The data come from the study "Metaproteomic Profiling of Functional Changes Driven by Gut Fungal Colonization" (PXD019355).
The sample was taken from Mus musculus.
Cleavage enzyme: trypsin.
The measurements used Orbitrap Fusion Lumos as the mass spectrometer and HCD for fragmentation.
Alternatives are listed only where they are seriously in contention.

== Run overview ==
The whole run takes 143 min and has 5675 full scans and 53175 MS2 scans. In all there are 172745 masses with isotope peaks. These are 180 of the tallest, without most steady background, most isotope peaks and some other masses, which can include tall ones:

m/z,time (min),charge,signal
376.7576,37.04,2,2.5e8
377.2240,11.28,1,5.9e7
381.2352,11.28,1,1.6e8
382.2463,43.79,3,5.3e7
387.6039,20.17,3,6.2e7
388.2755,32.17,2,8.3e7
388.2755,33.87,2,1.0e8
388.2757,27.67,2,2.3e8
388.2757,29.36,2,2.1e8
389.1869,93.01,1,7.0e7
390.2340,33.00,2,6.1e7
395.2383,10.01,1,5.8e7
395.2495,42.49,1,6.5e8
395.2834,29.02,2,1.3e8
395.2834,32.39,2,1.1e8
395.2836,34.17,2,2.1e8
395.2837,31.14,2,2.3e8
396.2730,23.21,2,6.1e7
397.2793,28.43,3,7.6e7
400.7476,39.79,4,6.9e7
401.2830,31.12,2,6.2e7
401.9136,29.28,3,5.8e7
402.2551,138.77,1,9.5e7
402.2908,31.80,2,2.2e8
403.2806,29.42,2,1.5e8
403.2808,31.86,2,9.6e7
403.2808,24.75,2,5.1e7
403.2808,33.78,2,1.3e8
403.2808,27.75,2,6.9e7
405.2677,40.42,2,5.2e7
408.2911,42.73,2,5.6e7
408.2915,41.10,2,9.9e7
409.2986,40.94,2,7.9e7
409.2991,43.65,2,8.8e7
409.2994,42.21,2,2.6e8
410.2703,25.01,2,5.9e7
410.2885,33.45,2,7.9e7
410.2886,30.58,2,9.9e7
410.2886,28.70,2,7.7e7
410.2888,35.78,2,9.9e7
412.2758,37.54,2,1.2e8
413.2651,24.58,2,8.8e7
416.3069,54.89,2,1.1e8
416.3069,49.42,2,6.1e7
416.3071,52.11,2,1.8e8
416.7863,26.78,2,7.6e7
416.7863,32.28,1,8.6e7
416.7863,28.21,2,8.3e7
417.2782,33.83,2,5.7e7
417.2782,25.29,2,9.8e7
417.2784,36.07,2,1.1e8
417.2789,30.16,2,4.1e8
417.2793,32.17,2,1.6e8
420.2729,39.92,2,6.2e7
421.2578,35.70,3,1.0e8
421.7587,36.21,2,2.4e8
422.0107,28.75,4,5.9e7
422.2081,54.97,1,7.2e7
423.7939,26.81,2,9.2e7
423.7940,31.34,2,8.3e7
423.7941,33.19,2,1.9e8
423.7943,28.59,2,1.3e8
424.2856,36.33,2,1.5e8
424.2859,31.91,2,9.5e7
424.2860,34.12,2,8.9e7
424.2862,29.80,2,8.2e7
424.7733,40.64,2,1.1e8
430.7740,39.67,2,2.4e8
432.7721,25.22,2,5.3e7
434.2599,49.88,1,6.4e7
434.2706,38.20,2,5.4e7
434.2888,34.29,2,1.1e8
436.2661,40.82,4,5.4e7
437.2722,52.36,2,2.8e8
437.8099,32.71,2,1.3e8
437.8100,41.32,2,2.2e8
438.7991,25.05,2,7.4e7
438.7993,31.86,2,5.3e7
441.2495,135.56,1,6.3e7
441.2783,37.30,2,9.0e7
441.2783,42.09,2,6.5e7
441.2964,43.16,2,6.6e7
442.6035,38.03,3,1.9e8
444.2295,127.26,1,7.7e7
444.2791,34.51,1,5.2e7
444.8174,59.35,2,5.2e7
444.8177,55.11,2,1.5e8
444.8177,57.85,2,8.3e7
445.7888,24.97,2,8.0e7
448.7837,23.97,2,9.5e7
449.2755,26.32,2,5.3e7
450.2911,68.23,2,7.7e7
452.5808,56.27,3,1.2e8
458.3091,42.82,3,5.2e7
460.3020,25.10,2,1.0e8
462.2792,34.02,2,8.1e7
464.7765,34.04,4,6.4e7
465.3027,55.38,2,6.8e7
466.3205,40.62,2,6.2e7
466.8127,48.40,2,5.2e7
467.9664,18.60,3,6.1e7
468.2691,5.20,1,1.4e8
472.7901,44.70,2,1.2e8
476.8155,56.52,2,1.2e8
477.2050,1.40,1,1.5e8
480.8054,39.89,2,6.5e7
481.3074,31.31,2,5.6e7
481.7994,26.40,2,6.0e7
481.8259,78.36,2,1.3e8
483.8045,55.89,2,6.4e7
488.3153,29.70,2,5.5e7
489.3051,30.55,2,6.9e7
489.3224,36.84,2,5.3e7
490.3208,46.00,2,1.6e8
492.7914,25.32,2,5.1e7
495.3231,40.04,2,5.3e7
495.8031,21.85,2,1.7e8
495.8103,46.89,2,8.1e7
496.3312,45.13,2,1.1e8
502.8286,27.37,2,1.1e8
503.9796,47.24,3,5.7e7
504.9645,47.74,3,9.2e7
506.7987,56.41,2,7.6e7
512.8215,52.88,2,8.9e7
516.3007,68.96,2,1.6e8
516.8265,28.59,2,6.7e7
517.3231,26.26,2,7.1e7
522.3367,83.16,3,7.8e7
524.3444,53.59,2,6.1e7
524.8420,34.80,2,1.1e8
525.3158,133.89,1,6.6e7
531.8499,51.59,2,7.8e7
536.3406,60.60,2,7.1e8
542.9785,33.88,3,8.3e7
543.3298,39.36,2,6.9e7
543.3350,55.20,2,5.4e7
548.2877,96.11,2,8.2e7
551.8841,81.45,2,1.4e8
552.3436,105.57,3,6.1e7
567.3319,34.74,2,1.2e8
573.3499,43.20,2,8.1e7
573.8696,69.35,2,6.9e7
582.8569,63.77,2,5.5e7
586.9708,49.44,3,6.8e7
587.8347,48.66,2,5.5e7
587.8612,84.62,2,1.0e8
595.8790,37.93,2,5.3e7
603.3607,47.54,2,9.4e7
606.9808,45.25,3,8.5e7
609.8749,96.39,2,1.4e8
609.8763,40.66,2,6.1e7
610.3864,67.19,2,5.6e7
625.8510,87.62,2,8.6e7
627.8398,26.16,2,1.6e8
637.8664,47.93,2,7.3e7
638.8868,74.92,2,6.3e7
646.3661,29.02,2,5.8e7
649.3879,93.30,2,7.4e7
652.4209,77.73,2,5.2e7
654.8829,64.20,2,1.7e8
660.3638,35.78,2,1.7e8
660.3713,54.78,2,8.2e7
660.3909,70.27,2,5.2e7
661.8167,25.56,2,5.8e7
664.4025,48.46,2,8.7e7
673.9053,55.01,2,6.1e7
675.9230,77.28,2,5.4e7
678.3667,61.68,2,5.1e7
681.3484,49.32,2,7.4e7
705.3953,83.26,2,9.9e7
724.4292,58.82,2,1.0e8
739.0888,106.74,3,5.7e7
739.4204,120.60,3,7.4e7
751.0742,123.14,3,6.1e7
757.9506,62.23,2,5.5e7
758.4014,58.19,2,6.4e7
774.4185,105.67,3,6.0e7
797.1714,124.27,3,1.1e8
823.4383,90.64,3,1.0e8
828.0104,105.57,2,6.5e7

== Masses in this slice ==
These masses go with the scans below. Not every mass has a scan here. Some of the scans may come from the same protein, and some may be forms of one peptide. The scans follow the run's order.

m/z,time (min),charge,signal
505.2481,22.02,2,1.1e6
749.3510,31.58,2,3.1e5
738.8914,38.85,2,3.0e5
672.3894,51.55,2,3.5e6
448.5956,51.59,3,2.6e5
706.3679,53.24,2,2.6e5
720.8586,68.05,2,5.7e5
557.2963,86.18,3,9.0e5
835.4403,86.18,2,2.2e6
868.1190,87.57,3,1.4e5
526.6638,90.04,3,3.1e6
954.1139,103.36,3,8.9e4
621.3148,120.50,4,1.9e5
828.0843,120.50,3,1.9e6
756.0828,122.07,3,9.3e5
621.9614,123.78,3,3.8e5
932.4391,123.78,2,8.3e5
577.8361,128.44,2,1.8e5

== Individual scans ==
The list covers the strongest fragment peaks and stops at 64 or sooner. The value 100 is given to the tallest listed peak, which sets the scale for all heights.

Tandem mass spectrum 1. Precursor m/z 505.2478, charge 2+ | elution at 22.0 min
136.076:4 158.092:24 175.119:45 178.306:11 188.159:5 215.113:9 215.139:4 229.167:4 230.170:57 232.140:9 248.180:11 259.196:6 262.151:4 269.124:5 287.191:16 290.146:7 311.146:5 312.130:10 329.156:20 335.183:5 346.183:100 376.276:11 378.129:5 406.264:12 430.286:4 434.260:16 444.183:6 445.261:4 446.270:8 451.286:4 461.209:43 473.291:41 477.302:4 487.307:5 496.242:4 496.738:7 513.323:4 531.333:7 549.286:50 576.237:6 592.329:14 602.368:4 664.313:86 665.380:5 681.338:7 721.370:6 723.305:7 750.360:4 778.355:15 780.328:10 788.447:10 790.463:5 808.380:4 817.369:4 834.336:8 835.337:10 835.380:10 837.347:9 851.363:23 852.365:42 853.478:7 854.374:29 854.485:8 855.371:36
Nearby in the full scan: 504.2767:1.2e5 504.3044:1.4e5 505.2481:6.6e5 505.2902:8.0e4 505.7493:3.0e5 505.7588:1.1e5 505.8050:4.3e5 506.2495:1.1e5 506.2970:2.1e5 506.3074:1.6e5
What it could be:
#1 (+229.16)-GFDDNGR (confidence 0.99)
Fragment assignments: 175.119 [y1+ +R], 232.140 [y2+ +G], 346.183 [y3+ +N], 461.209 [y4+ +D], 576.237 [y5+ +D], 723.305 [y6+ +F], 287.191 [b1+ +(+229.16)-G], 434.260 [b2+ +F], 549.286 [b3+ +D], 664.313 [b4+ +D], 778.355 [b5+ +N], 835.380 [b6+ +G], 158.092 [y1-NH3+], 215.113 [y2-NH3+], 329.156 [y3-NH3+], 444.183 [y4-NH3+], 817.369 [b6-H2O+], 259.196 [a1+], 406.264 [a2+], 750.360 [a5+], 496.242 [precursor-H2O++], 496.738 [precursor-NH3++], 378.129 [int FDD], 230.170 [tag ion]

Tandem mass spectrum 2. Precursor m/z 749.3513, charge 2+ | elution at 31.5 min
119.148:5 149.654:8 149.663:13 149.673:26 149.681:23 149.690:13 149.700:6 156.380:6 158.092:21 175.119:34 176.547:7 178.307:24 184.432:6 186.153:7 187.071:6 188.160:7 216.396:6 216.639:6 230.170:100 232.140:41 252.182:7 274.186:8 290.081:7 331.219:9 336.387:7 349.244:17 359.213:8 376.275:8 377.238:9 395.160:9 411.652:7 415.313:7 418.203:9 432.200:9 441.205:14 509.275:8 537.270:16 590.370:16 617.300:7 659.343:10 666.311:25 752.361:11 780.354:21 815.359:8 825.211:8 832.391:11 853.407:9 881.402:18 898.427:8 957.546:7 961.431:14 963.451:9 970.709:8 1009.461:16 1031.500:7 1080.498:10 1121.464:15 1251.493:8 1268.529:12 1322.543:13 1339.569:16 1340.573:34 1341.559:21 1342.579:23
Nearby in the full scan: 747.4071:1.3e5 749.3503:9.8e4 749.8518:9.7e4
What it could be:
#1 (+229.16)-FC(+57.02)ENTQAGEGR (confidence 0.99)
Fragment assignments: 175.119 [y1+ +R], 232.140 [y2+ +G], 418.203 [y4+ +GE], 617.300 [y6+ +QA], 832.391 [y8+ +NT], 961.431 [y9+ +E], 1121.464 [y10+ +C(+57.02)], 377.238 [b1+ +(+229.16)-F], 537.270 [b2+ +C(+57.02)], 666.311 [b3+ +E], 780.354 [b4+ +N], 881.402 [b5+ +T], 1009.461 [b6+ +Q], 1080.498 [b7+ +A], 158.092 [y1-NH3+], 815.359 [y8-NH3+], 349.244 [a1+], 509.275 [a2+], 752.361 [a4+], 853.407 [a5+], 230.170 [tag ion]

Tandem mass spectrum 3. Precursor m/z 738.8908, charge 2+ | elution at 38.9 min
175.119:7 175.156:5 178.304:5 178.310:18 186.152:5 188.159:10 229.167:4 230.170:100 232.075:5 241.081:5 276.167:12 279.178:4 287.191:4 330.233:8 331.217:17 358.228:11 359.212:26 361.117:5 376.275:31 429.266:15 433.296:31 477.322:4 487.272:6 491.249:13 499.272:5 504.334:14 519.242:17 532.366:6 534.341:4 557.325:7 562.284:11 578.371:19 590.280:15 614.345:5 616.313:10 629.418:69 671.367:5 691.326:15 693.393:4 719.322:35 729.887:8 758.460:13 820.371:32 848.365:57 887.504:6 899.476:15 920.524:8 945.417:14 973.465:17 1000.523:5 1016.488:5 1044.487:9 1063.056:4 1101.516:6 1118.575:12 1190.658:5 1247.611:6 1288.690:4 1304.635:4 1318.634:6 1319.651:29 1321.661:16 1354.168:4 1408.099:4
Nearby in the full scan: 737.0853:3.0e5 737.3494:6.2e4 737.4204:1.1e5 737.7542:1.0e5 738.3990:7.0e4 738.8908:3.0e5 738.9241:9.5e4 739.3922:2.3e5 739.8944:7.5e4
What it could be:
#1 (+229.16)-EC(+57.02)AEEPVGK(+229.16) (confidence 0.99)
Fragment assignments: 376.275 [y1+ +K(+229.16)], 433.296 [y2+ +G], 532.366 [y3+ +V], 629.418 [y4+ +P], 758.460 [y5+ +E], 887.504 [y6+ +E], 1118.575 [y8+ +C(+57.02)A], 359.212 [b1+ +(+229.16)-E], 519.242 [b2+ +C(+57.02)], 590.280 [b3+ +A], 719.322 [b4+ +E], 848.365 [b5+ +E], 945.417 [b6+ +P], 1044.487 [b7+ +V], 1101.516 [b8+ +G], 331.217 [a1+], 491.249 [a2+], 562.284 [a3+], 691.326 [a4+], 820.371 [a5+], 1016.488 [a7+], 729.887 [precursor-H2O++], 232.075 [int C(+57.02)A], 361.117 [int C(+57.02)AE], 230.170 [tag ion]

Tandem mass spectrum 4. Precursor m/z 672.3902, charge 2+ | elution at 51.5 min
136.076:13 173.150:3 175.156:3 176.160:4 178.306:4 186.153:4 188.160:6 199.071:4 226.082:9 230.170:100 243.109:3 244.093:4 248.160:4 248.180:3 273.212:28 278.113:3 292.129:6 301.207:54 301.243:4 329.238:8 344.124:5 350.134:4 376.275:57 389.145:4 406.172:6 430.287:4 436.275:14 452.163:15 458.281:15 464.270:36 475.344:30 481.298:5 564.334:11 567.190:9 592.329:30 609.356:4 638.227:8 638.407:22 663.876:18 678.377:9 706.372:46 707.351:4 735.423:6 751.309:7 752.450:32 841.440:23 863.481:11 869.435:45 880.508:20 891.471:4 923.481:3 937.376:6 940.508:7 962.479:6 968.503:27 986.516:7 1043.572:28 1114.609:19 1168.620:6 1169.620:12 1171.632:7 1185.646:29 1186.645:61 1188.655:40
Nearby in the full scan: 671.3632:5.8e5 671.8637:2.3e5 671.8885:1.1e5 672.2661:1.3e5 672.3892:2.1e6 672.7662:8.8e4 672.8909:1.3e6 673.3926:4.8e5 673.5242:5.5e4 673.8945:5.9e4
What it could be:
#1 (+229.16)-AYQNYVK(+229.16) (confidence 0.99)
Fragment assignments: 376.275 [y1+ +K(+229.16)], 475.344 [y2+ +V], 638.407 [y3+ +Y], 752.450 [y4+ +N], 880.508 [y5+ +Q], 1043.572 [y6+ +Y], 301.207 [b1+ +(+229.16)-A], 464.270 [b2+ +Y], 592.329 [b3+ +Q], 706.372 [b4+ +N], 869.435 [b5+ +Y], 968.503 [b6+ +V], 735.423 [y4-NH3+], 863.481 [y5-NH3+], 273.212 [a1+], 436.275 [a2+], 564.334 [a3+], 678.377 [a4+], 841.440 [a5+], 940.508 [a6+], 663.876 [precursor-NH3++], 243.109 [int QN], 278.113 [int NY], 292.129 [int YQ], 406.172 [int YQN], 136.076 [immonium Y], 230.170 [tag ion]

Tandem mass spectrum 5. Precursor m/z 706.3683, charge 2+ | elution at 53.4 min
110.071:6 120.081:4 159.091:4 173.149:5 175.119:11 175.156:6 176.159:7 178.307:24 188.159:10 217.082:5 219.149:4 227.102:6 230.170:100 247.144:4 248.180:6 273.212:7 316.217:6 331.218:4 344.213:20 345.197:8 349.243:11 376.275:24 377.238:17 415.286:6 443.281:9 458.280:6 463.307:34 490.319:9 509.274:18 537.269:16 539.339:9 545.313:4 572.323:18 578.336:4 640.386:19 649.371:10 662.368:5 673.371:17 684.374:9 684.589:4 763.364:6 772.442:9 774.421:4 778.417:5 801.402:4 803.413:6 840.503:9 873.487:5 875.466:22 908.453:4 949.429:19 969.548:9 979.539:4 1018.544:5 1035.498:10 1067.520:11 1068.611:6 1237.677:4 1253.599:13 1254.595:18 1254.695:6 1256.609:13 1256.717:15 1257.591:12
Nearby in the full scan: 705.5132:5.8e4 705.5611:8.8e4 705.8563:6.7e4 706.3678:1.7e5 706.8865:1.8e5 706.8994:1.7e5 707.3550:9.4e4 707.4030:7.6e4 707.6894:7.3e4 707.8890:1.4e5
What it could be:
#1 (+229.16)-FC(+57.02)PEADSK(+229.16) (confidence 0.99)
Fragment assignments: 376.275 [y1+ +K(+229.16)], 463.307 [y2+ +S], 578.336 [y3+ +D], 649.371 [y4+ +A], 778.417 [y5+ +E], 875.466 [y6+ +P], 1035.498 [y7+ +C(+57.02)], 377.238 [b1+ +(+229.16)-F], 537.269 [b2+ +C(+57.02)], 763.364 [b4+ +PE], 949.429 [b6+ +AD], 349.243 [a1+], 509.274 [a2+], 120.081 [immonium F], 230.170 [tag ion]

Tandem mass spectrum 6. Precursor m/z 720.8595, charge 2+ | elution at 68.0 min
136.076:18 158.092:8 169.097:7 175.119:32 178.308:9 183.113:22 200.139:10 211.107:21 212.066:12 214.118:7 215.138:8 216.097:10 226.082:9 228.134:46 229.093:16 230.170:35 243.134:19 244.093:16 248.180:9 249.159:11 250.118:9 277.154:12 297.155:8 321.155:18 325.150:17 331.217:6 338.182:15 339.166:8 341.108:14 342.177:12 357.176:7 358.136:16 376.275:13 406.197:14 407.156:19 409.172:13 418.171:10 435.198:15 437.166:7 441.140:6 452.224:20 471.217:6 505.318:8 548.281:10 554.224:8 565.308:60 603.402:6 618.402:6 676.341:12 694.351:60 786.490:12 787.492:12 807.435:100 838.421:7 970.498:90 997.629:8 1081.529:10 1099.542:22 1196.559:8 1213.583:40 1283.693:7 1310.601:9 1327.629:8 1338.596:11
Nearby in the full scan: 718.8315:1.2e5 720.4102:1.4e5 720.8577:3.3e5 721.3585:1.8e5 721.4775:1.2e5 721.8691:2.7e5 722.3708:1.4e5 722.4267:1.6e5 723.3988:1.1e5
What it could be:
#1 LNNEYLELNYR (confidence 0.99)
Fragment assignments: 175.119 [y1+ +R], 338.182 [y2+ +Y], 452.224 [y3+ +N], 565.308 [y4+ +L], 694.351 [y5+ +E], 807.435 [y6+ +L], 970.498 [y7+ +Y], 1099.542 [y8+ +E], 1213.583 [y9+ +N], 1327.629 [y10+ +N], 228.134 [b2+ +LN], 342.177 [b3+ +N], 471.217 [b4+ +E], 158.092 [y1-NH3+], 321.155 [y2-NH3+], 435.198 [y3-NH3+], 548.281 [y4-NH3+], 676.341 [y5-H2O+], 339.166 [y5-NH3++], 1081.529 [y8-H2O+], 1196.559 [y9-NH3+], 1310.601 [y10-NH3+], 211.107 [b2-NH3+], 325.150 [b3-NH3+], 200.139 [a2+], 215.138 [int LE-CO], 216.097 [int NE-CO], 226.082 [int NE-H2O], 229.093 [int NN], 243.134 [int LE], 244.093 [int NE], 249.159 [int YL-CO], 277.154 [int YL], 357.176 [int ELN], 358.136 [int NNE], 406.197 [int EYL], 407.156 [int NEY], 136.076 [immonium Y]

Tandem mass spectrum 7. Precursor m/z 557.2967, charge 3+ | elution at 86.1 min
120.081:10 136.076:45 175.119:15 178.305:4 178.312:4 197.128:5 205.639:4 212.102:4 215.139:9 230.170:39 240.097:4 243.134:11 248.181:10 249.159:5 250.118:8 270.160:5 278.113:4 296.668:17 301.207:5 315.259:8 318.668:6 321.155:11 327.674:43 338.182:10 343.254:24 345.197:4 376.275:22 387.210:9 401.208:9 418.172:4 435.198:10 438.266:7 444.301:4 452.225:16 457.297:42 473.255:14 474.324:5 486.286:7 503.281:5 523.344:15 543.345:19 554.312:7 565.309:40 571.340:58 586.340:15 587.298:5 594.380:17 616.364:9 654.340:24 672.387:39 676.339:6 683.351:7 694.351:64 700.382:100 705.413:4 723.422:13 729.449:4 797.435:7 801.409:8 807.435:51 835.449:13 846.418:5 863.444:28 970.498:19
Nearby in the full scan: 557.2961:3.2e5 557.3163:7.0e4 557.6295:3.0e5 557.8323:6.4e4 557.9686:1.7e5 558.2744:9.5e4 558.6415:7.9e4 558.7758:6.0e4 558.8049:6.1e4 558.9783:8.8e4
Compared with scan 6, this peptide measures about 229.16 Da heavier. Recurring here: that scan's y1+, y2+, y3+, y4+, y5+, y6+ and y7+. Shifted by that mass: that scan's b2+ to 457.297, b3+ to 571.340, b4+ to 700.382.
What it could be:
#1 (+229.16)-LNNEYLELNYR (confidence 0.99)
Fragment assignments: 175.119 [y1+ +R], 338.182 [y2+ +Y], 452.225 [y3+ +N], 565.309 [y4+ +L], 694.351 [y5+ +E], 807.435 [y6+ +L], 970.498 [y7+ +Y], 343.254 [b1+ +(+229.16)-L], 457.297 [b2+ +N], 571.340 [b3+ +N], 700.382 [b4+ +E], 863.444 [b5+ +Y], 321.155 [y2-NH3+], 435.198 [y3-NH3+], 676.339 [y5-H2O+], 554.312 [b3-NH3+], 683.351 [b4-NH3+], 846.418 [b5-NH3+], 315.259 [a1+], 543.345 [a3+], 672.387 [a4+], 835.449 [a5+], 215.139 [int LE-CO], 243.134 [int LE], 250.118 [int NY-CO], 278.113 [int NY], 136.076 [immonium Y], 230.170 [tag ion]

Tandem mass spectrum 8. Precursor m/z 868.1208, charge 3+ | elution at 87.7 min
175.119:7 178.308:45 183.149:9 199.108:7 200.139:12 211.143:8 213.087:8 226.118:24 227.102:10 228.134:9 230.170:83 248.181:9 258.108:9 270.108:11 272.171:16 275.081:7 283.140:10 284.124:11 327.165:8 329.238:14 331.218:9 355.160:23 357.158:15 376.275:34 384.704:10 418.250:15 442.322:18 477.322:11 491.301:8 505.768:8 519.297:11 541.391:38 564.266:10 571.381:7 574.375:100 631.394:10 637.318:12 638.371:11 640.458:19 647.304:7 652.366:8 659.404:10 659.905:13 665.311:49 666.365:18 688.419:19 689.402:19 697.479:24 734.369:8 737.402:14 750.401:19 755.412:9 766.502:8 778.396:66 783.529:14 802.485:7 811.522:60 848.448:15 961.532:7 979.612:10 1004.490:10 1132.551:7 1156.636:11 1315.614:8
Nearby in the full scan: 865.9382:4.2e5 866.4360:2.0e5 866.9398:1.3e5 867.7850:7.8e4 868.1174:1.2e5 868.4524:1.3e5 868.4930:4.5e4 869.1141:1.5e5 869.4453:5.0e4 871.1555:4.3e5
What it could be:
#1 (+229.16)-SSC(+57.02)TLPEGANSLPQEIDPTK(+229.16) (confidence 0.99)
Fragment assignments: 376.275 [y1+ +K(+229.16)], 477.322 [y2+ +T], 574.375 [y3+ +P], 689.402 [y4+ +D], 802.485 [y5+ +I], 1156.636 [y8+ +PQE], 564.266 [b3+ +(+229.16)-SSC(+57.02)], 665.311 [b4+ +T], 778.396 [b5+ +L], 1004.490 [b7+ +PE], 1132.551 [b9+ +GA], 647.304 [b4-H2O+], 1315.614 [b11-H2O+], 637.318 [a4+], 750.401 [a5+], 258.108 [int EGA], 284.124 [int PEG], 355.160 [int PQE], 230.170 [tag ion]

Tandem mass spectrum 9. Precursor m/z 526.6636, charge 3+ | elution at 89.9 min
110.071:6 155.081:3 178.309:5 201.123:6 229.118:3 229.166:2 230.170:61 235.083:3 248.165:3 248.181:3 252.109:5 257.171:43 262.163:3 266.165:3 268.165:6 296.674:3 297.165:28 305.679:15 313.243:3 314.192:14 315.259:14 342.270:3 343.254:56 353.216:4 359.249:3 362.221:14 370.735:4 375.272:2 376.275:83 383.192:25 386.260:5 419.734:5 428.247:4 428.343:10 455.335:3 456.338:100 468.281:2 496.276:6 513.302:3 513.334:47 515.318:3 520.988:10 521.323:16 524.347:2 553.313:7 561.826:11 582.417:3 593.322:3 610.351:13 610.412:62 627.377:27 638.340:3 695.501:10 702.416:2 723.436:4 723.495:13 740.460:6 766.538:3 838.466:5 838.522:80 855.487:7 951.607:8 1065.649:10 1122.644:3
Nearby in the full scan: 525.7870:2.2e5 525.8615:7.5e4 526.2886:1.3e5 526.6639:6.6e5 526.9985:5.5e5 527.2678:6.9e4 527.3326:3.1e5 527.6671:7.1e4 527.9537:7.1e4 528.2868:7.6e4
What it could be:
#1 (+229.16)-LLPGLDLNHK(+229.16) (confidence 0.99)
Fragment assignments: 376.275 [y1+ +K(+229.16)], 513.334 [y2+ +H], 257.171 [y2++], 627.377 [y3+ +N], 314.192 [y3++], 740.460 [y4+ +L], 370.735 [y4++], 855.487 [y5+ +D], 428.247 [y5++], 513.302 [y7++ +GL], 1122.644 [y8+ +P], 561.826 [y8++], 343.254 [b1+ +(+229.16)-L], 456.338 [b2+ +L], 610.412 [b4+ +PG], 723.495 [b5+ +L], 838.522 [b6+ +D], 951.607 [b7+ +L], 1065.649 [b8+ +N], 359.249 [y1-NH3+], 610.351 [y3-NH3+], 305.679 [y3-NH3++], 723.436 [y4-NH3+], 362.221 [y4-NH3++], 838.466 [y5-NH3+], 419.734 [y5-NH3++], 553.313 [y8-NH3++], 315.259 [a1+], 428.343 [a2+], 582.417 [a4+], 695.501 [a5+], 520.988 [precursor-NH3+++], 155.081 [int PG], 201.123 [int LD-CO], 229.118 [int LD], 252.109 [int NH], 268.165 [int LPG], 383.192 [int PGLD], 496.276 [int PGLDL], 110.071 [immonium H], 230.170 [tag ion], 521.323 [precursor-NH3+++ iso1]

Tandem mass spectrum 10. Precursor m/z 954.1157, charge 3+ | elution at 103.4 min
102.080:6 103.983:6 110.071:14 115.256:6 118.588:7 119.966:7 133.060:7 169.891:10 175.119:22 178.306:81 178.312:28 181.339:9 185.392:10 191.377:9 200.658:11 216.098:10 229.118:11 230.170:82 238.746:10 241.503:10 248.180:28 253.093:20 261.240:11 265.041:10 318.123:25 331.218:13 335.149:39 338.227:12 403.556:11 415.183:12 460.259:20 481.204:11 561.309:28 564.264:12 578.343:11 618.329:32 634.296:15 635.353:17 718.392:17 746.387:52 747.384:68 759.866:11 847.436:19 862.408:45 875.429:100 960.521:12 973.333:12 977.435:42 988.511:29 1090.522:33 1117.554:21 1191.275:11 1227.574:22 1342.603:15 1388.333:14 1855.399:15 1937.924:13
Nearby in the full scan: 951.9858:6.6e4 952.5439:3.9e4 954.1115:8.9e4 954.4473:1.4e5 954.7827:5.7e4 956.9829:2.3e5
What it could be:
#1 (+229.16)-TETGQELEC(+57.02)LQDHLDDLAVEC(+57.02)R (confidence 0.99)
Fragment assignments: 175.119 [y1+ +R], 335.149 [y2+ +C(+57.02)], 634.296 [y5+ +AVE], 747.384 [y6+ +L], 862.408 [y7+ +D], 977.435 [y8+ +D], 1090.522 [y9+ +L], 1227.574 [y10+ +H], 1342.603 [y11+ +D], 331.218 [b1+ +(+229.16)-T], 460.259 [b2+ +E], 561.309 [b3+ +T], 618.329 [b4+ +G], 746.387 [b5+ +Q], 875.429 [b6+ +E], 988.511 [b7+ +L], 1117.554 [b8+ +E], 318.123 [y2-NH3+], 718.392 [a5+], 847.436 [a6+], 960.521 [a7+], 229.118 [int LD], 253.093 [int DH], 415.183 [int DDLA], 481.204 [int DHLD], 110.071 [immonium H], 230.170 [tag ion]

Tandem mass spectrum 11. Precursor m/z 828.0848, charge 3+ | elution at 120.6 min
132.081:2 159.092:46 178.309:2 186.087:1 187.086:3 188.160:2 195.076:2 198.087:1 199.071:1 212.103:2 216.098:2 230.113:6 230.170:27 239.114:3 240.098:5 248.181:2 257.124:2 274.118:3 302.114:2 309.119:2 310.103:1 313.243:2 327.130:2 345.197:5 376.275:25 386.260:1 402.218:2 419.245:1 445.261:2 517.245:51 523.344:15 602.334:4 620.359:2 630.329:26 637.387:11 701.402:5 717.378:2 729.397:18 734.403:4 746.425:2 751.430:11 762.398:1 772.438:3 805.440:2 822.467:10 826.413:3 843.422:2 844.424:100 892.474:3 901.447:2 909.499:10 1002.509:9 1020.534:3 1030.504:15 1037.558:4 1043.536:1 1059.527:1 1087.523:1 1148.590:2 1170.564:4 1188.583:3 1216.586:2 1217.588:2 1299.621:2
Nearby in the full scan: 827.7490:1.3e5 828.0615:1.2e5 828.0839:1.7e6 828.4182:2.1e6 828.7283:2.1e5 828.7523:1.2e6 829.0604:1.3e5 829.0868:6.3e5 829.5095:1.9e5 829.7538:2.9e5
What it could be:
#1 (+229.16)-DGDLVDWWTQQSANNFK(+229.16) (confidence 0.99)
Fragment assignments: 376.275 [y1+ +K(+229.16)], 523.344 [y2+ +F], 637.387 [y3+ +N], 751.430 [y4+ +N], 822.467 [y5+ +A], 909.499 [y6+ +S], 1037.558 [y7+ +Q], 345.197 [b1+ +(+229.16)-D], 402.218 [b2+ +G], 517.245 [b3+ +D], 630.329 [b4+ +L], 729.397 [b5+ +V], 844.424 [b6+ +D], 1030.504 [b7+ +W], 1216.586 [b8+ +W], 620.359 [y3-NH3+], 734.403 [y4-NH3+], 805.440 [y5-NH3+], 892.474 [y6-NH3+], 1020.534 [y7-NH3+], 1148.590 [y8-NH3+], 826.413 [b6-H2O+], 1299.621 [b9-H2O+], 602.334 [a4+], 701.402 [a5+], 1002.509 [a7+], 1188.583 [a8+], 186.087 [int AN], 198.087 [int QS-H2O], 212.103 [int TQ-H2O], 216.098 [int QS], 230.113 [int TQ], 257.124 [int QQ], 274.118 [int DW-CO], 302.114 [int DW], 159.092 [immonium W], 230.170 [tag ion], 1217.588 [b8+ iso1]

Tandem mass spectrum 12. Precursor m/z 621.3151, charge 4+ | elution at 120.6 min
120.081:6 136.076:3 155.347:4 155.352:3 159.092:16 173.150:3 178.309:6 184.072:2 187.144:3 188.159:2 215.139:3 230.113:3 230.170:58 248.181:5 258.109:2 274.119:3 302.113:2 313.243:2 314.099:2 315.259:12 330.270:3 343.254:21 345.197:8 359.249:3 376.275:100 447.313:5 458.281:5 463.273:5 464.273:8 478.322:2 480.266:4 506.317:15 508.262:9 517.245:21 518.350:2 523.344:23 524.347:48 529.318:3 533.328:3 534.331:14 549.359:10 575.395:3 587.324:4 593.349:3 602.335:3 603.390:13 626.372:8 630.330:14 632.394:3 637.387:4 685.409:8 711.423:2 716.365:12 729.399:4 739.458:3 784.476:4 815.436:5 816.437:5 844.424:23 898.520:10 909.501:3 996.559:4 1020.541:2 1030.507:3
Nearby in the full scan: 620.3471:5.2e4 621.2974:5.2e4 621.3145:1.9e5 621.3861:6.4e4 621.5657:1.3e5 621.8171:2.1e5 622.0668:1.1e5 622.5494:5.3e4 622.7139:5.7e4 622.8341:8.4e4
Same neutral mass as scan 11, at another charge and at about the same time. Shared peaks include scan 11's b4+, b5+, b6+, b7+, y1+, y2+, y3+ and y6+.
What it could be:
#1 (+229.16)-DGDLVDWWTQQSANNFK(+229.16) (confidence 0.99)
Fragment assignments: 376.275 [y1+ +K(+229.16)], 523.344 [y2+ +F], 637.387 [y3+ +N], 909.501 [y6+ +SAN], 345.197 [b1+ +(+229.16)-D], 517.245 [b3+ +GD], 630.330 [b4+ +L], 729.399 [b5+ +V], 844.424 [b6+ +D], 1030.507 [b7+ +W], 359.249 [y1-NH3+], 506.317 [y2-NH3+], 602.335 [a4+], 230.113 [int TQ], 274.119 [int DW-CO], 302.113 [int DW], 120.081 [immonium F], 159.092 [immonium W], 230.170 [tag ion]

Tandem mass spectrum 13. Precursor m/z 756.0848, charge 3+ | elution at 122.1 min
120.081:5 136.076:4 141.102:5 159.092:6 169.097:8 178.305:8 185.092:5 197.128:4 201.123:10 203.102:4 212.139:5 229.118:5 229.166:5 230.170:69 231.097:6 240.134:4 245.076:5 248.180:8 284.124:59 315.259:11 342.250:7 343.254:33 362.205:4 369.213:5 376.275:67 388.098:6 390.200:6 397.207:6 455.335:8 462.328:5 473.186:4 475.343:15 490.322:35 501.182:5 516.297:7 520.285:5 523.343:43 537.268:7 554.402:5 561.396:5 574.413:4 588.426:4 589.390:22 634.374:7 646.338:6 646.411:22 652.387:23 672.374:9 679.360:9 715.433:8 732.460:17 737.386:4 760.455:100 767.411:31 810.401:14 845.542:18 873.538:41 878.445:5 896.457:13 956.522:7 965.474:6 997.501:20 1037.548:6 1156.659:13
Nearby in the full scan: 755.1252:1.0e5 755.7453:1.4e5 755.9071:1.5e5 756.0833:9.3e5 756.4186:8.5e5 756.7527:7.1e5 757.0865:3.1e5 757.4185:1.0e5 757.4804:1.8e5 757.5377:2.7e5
What it could be:
#1 (+229.16)-LFVGNLPADITEDEFK(+229.16) (confidence 0.99)
Fragment assignments: 376.275 [y1+ +K(+229.16)], 523.343 [y2+ +F], 652.387 [y3+ +E], 767.411 [y4+ +D], 896.457 [y5+ +E], 997.501 [y6+ +T], 343.254 [b1+ +(+229.16)-L], 490.322 [b2+ +F], 589.390 [b3+ +V], 646.411 [b4+ +G], 760.455 [b5+ +N], 873.538 [b6+ +L], 1156.659 [b9+ +PAD], 634.374 [y3-H2O+], 878.445 [y5-H2O+], 315.259 [a1+], 462.328 [a2+], 561.396 [a3+], 732.460 [a5+], 845.542 [a6+], 141.102 [int PA-CO], 169.097 [int PA], 201.123 [int DI-CO], 203.102 [int TE-CO], 229.118 [int DI], 231.097 [int TE], 245.076 [int ED], 284.124 [int PAD], 397.207 [int LPAD], 120.081 [immonium F], 230.170 [tag ion]

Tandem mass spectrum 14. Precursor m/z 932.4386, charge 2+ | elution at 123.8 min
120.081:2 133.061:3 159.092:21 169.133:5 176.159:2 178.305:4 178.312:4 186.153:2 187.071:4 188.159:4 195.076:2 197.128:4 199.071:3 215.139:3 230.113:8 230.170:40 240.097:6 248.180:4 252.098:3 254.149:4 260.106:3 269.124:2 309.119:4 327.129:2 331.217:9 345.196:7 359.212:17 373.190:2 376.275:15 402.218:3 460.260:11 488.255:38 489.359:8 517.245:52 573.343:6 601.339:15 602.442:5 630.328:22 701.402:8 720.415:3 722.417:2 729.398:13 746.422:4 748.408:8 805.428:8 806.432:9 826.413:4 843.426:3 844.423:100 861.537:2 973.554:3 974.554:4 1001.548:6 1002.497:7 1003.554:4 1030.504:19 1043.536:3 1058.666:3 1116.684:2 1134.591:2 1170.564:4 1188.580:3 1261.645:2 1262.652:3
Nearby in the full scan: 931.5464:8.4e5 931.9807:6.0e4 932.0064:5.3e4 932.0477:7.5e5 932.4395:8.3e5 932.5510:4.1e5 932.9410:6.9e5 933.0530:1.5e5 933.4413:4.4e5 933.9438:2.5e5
Relative to scan 12, the neutral mass is about 618.37 Da lighter. Recurring here: that scan's b1+, b3+, b4+, b5+, b6+ and b7+.
What it could be:
#1 (+229.16)-DGDLVDWWTQQSAN (confidence 0.99)
Fragment assignments: 133.061 [y1+ +N], 345.196 [b1+ +(+229.16)-D], 402.218 [b2+ +G], 517.245 [b3+ +D], 630.328 [b4+ +L], 729.398 [b5+ +V], 844.423 [b6+ +D], 1030.504 [b7+ +W], 187.071 [y2-NH3+], 826.413 [b6-H2O+], 701.402 [a5+], 230.113 [int TQ], 159.092 [immonium W], 230.170 [tag ion]

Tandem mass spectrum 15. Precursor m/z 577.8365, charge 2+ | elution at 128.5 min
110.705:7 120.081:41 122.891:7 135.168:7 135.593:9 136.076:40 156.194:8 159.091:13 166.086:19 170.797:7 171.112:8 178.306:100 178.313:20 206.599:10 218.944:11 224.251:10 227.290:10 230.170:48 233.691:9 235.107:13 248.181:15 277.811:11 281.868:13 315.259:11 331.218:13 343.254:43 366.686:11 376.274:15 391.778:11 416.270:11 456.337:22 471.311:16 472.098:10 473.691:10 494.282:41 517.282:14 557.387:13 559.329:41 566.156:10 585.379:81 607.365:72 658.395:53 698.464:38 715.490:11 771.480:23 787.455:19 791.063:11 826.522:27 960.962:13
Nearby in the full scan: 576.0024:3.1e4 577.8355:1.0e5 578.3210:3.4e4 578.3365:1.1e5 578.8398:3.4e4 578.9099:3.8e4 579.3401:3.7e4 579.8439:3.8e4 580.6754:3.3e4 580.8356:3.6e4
What it could be:
#1 (+229.16)-LLELQYF (confidence 0.98)
Fragment assignments: 166.086 [y1+ +F], 343.254 [b1+ +(+229.16)-L], 456.337 [b2+ +L], 585.379 [b3+ +E], 698.464 [b4+ +L], 826.522 [b5+ +Q], 315.259 [a1+], 557.387 [a3+], 120.081 [immonium F], 136.076 [immonium Y], 230.170 [tag ion]

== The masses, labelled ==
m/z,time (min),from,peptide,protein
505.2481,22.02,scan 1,(+229.16)-GFDDNGR,Mme (or a close relative)
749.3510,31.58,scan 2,(+229.16)-FC(+57.02)ENTQAGEGR,Glg1
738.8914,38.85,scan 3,(+229.16)-EC(+57.02)AEEPVGK(+229.16),Glg1
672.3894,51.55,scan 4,(+229.16)-AYQNYVK(+229.16),Mme
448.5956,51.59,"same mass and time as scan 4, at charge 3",(+229.16)-AYQNYVK(+229.16),Mme
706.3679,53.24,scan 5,(+229.16)-FC(+57.02)PEADSK(+229.16),Glg1
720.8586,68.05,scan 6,LNNEYLELNYR,Mme
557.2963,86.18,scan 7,(+229.16)-LNNEYLELNYR,Mme
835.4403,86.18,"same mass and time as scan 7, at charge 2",(+229.16)-LNNEYLELNYR,Mme
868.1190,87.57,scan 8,(+229.16)-SSC(+57.02)TLPEGANSLPQEIDPTK(+229.16),Tm9sf4
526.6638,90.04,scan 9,(+229.16)-LLPGLDLNHK(+229.16),Mme
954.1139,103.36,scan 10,(+229.16)-TETGQELEC(+57.02)LQDHLDDLAVEC(+57.02)R,Glg1
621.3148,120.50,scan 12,(+229.16)-DGDLVDWWTQQSANNFK(+229.16),Mme
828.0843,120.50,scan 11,(+229.16)-DGDLVDWWTQQSANNFK(+229.16),Mme
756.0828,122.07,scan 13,(+229.16)-LFVGNLPADITEDEFK(+229.16),Sfpq
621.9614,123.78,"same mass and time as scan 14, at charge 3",(+229.16)-DGDLVDWWTQQSAN,Mme
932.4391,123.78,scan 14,(+229.16)-DGDLVDWWTQQSAN,Mme
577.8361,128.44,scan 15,(+229.16)-LLELQYF,Glg1

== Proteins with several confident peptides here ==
- Scans 1, 4, 6, 7, 9, 11, 12 and 14: 6 peptides of Neprilysin (Mme, Q61391). These scans cover residues 493-503, 589-595, 600-616, 661-667 and 674-683 of its 750 residues. 1 of the peptides could also come from a close relative.
- Scans 2, 3, 5, 10 and 15: 5 peptides of Golgi apparatus protein 1 (Glg1, Q61543). These scans cover residues 185-193, 319-329, 542-548, 647-668 and 887-894 of its 1175 residues.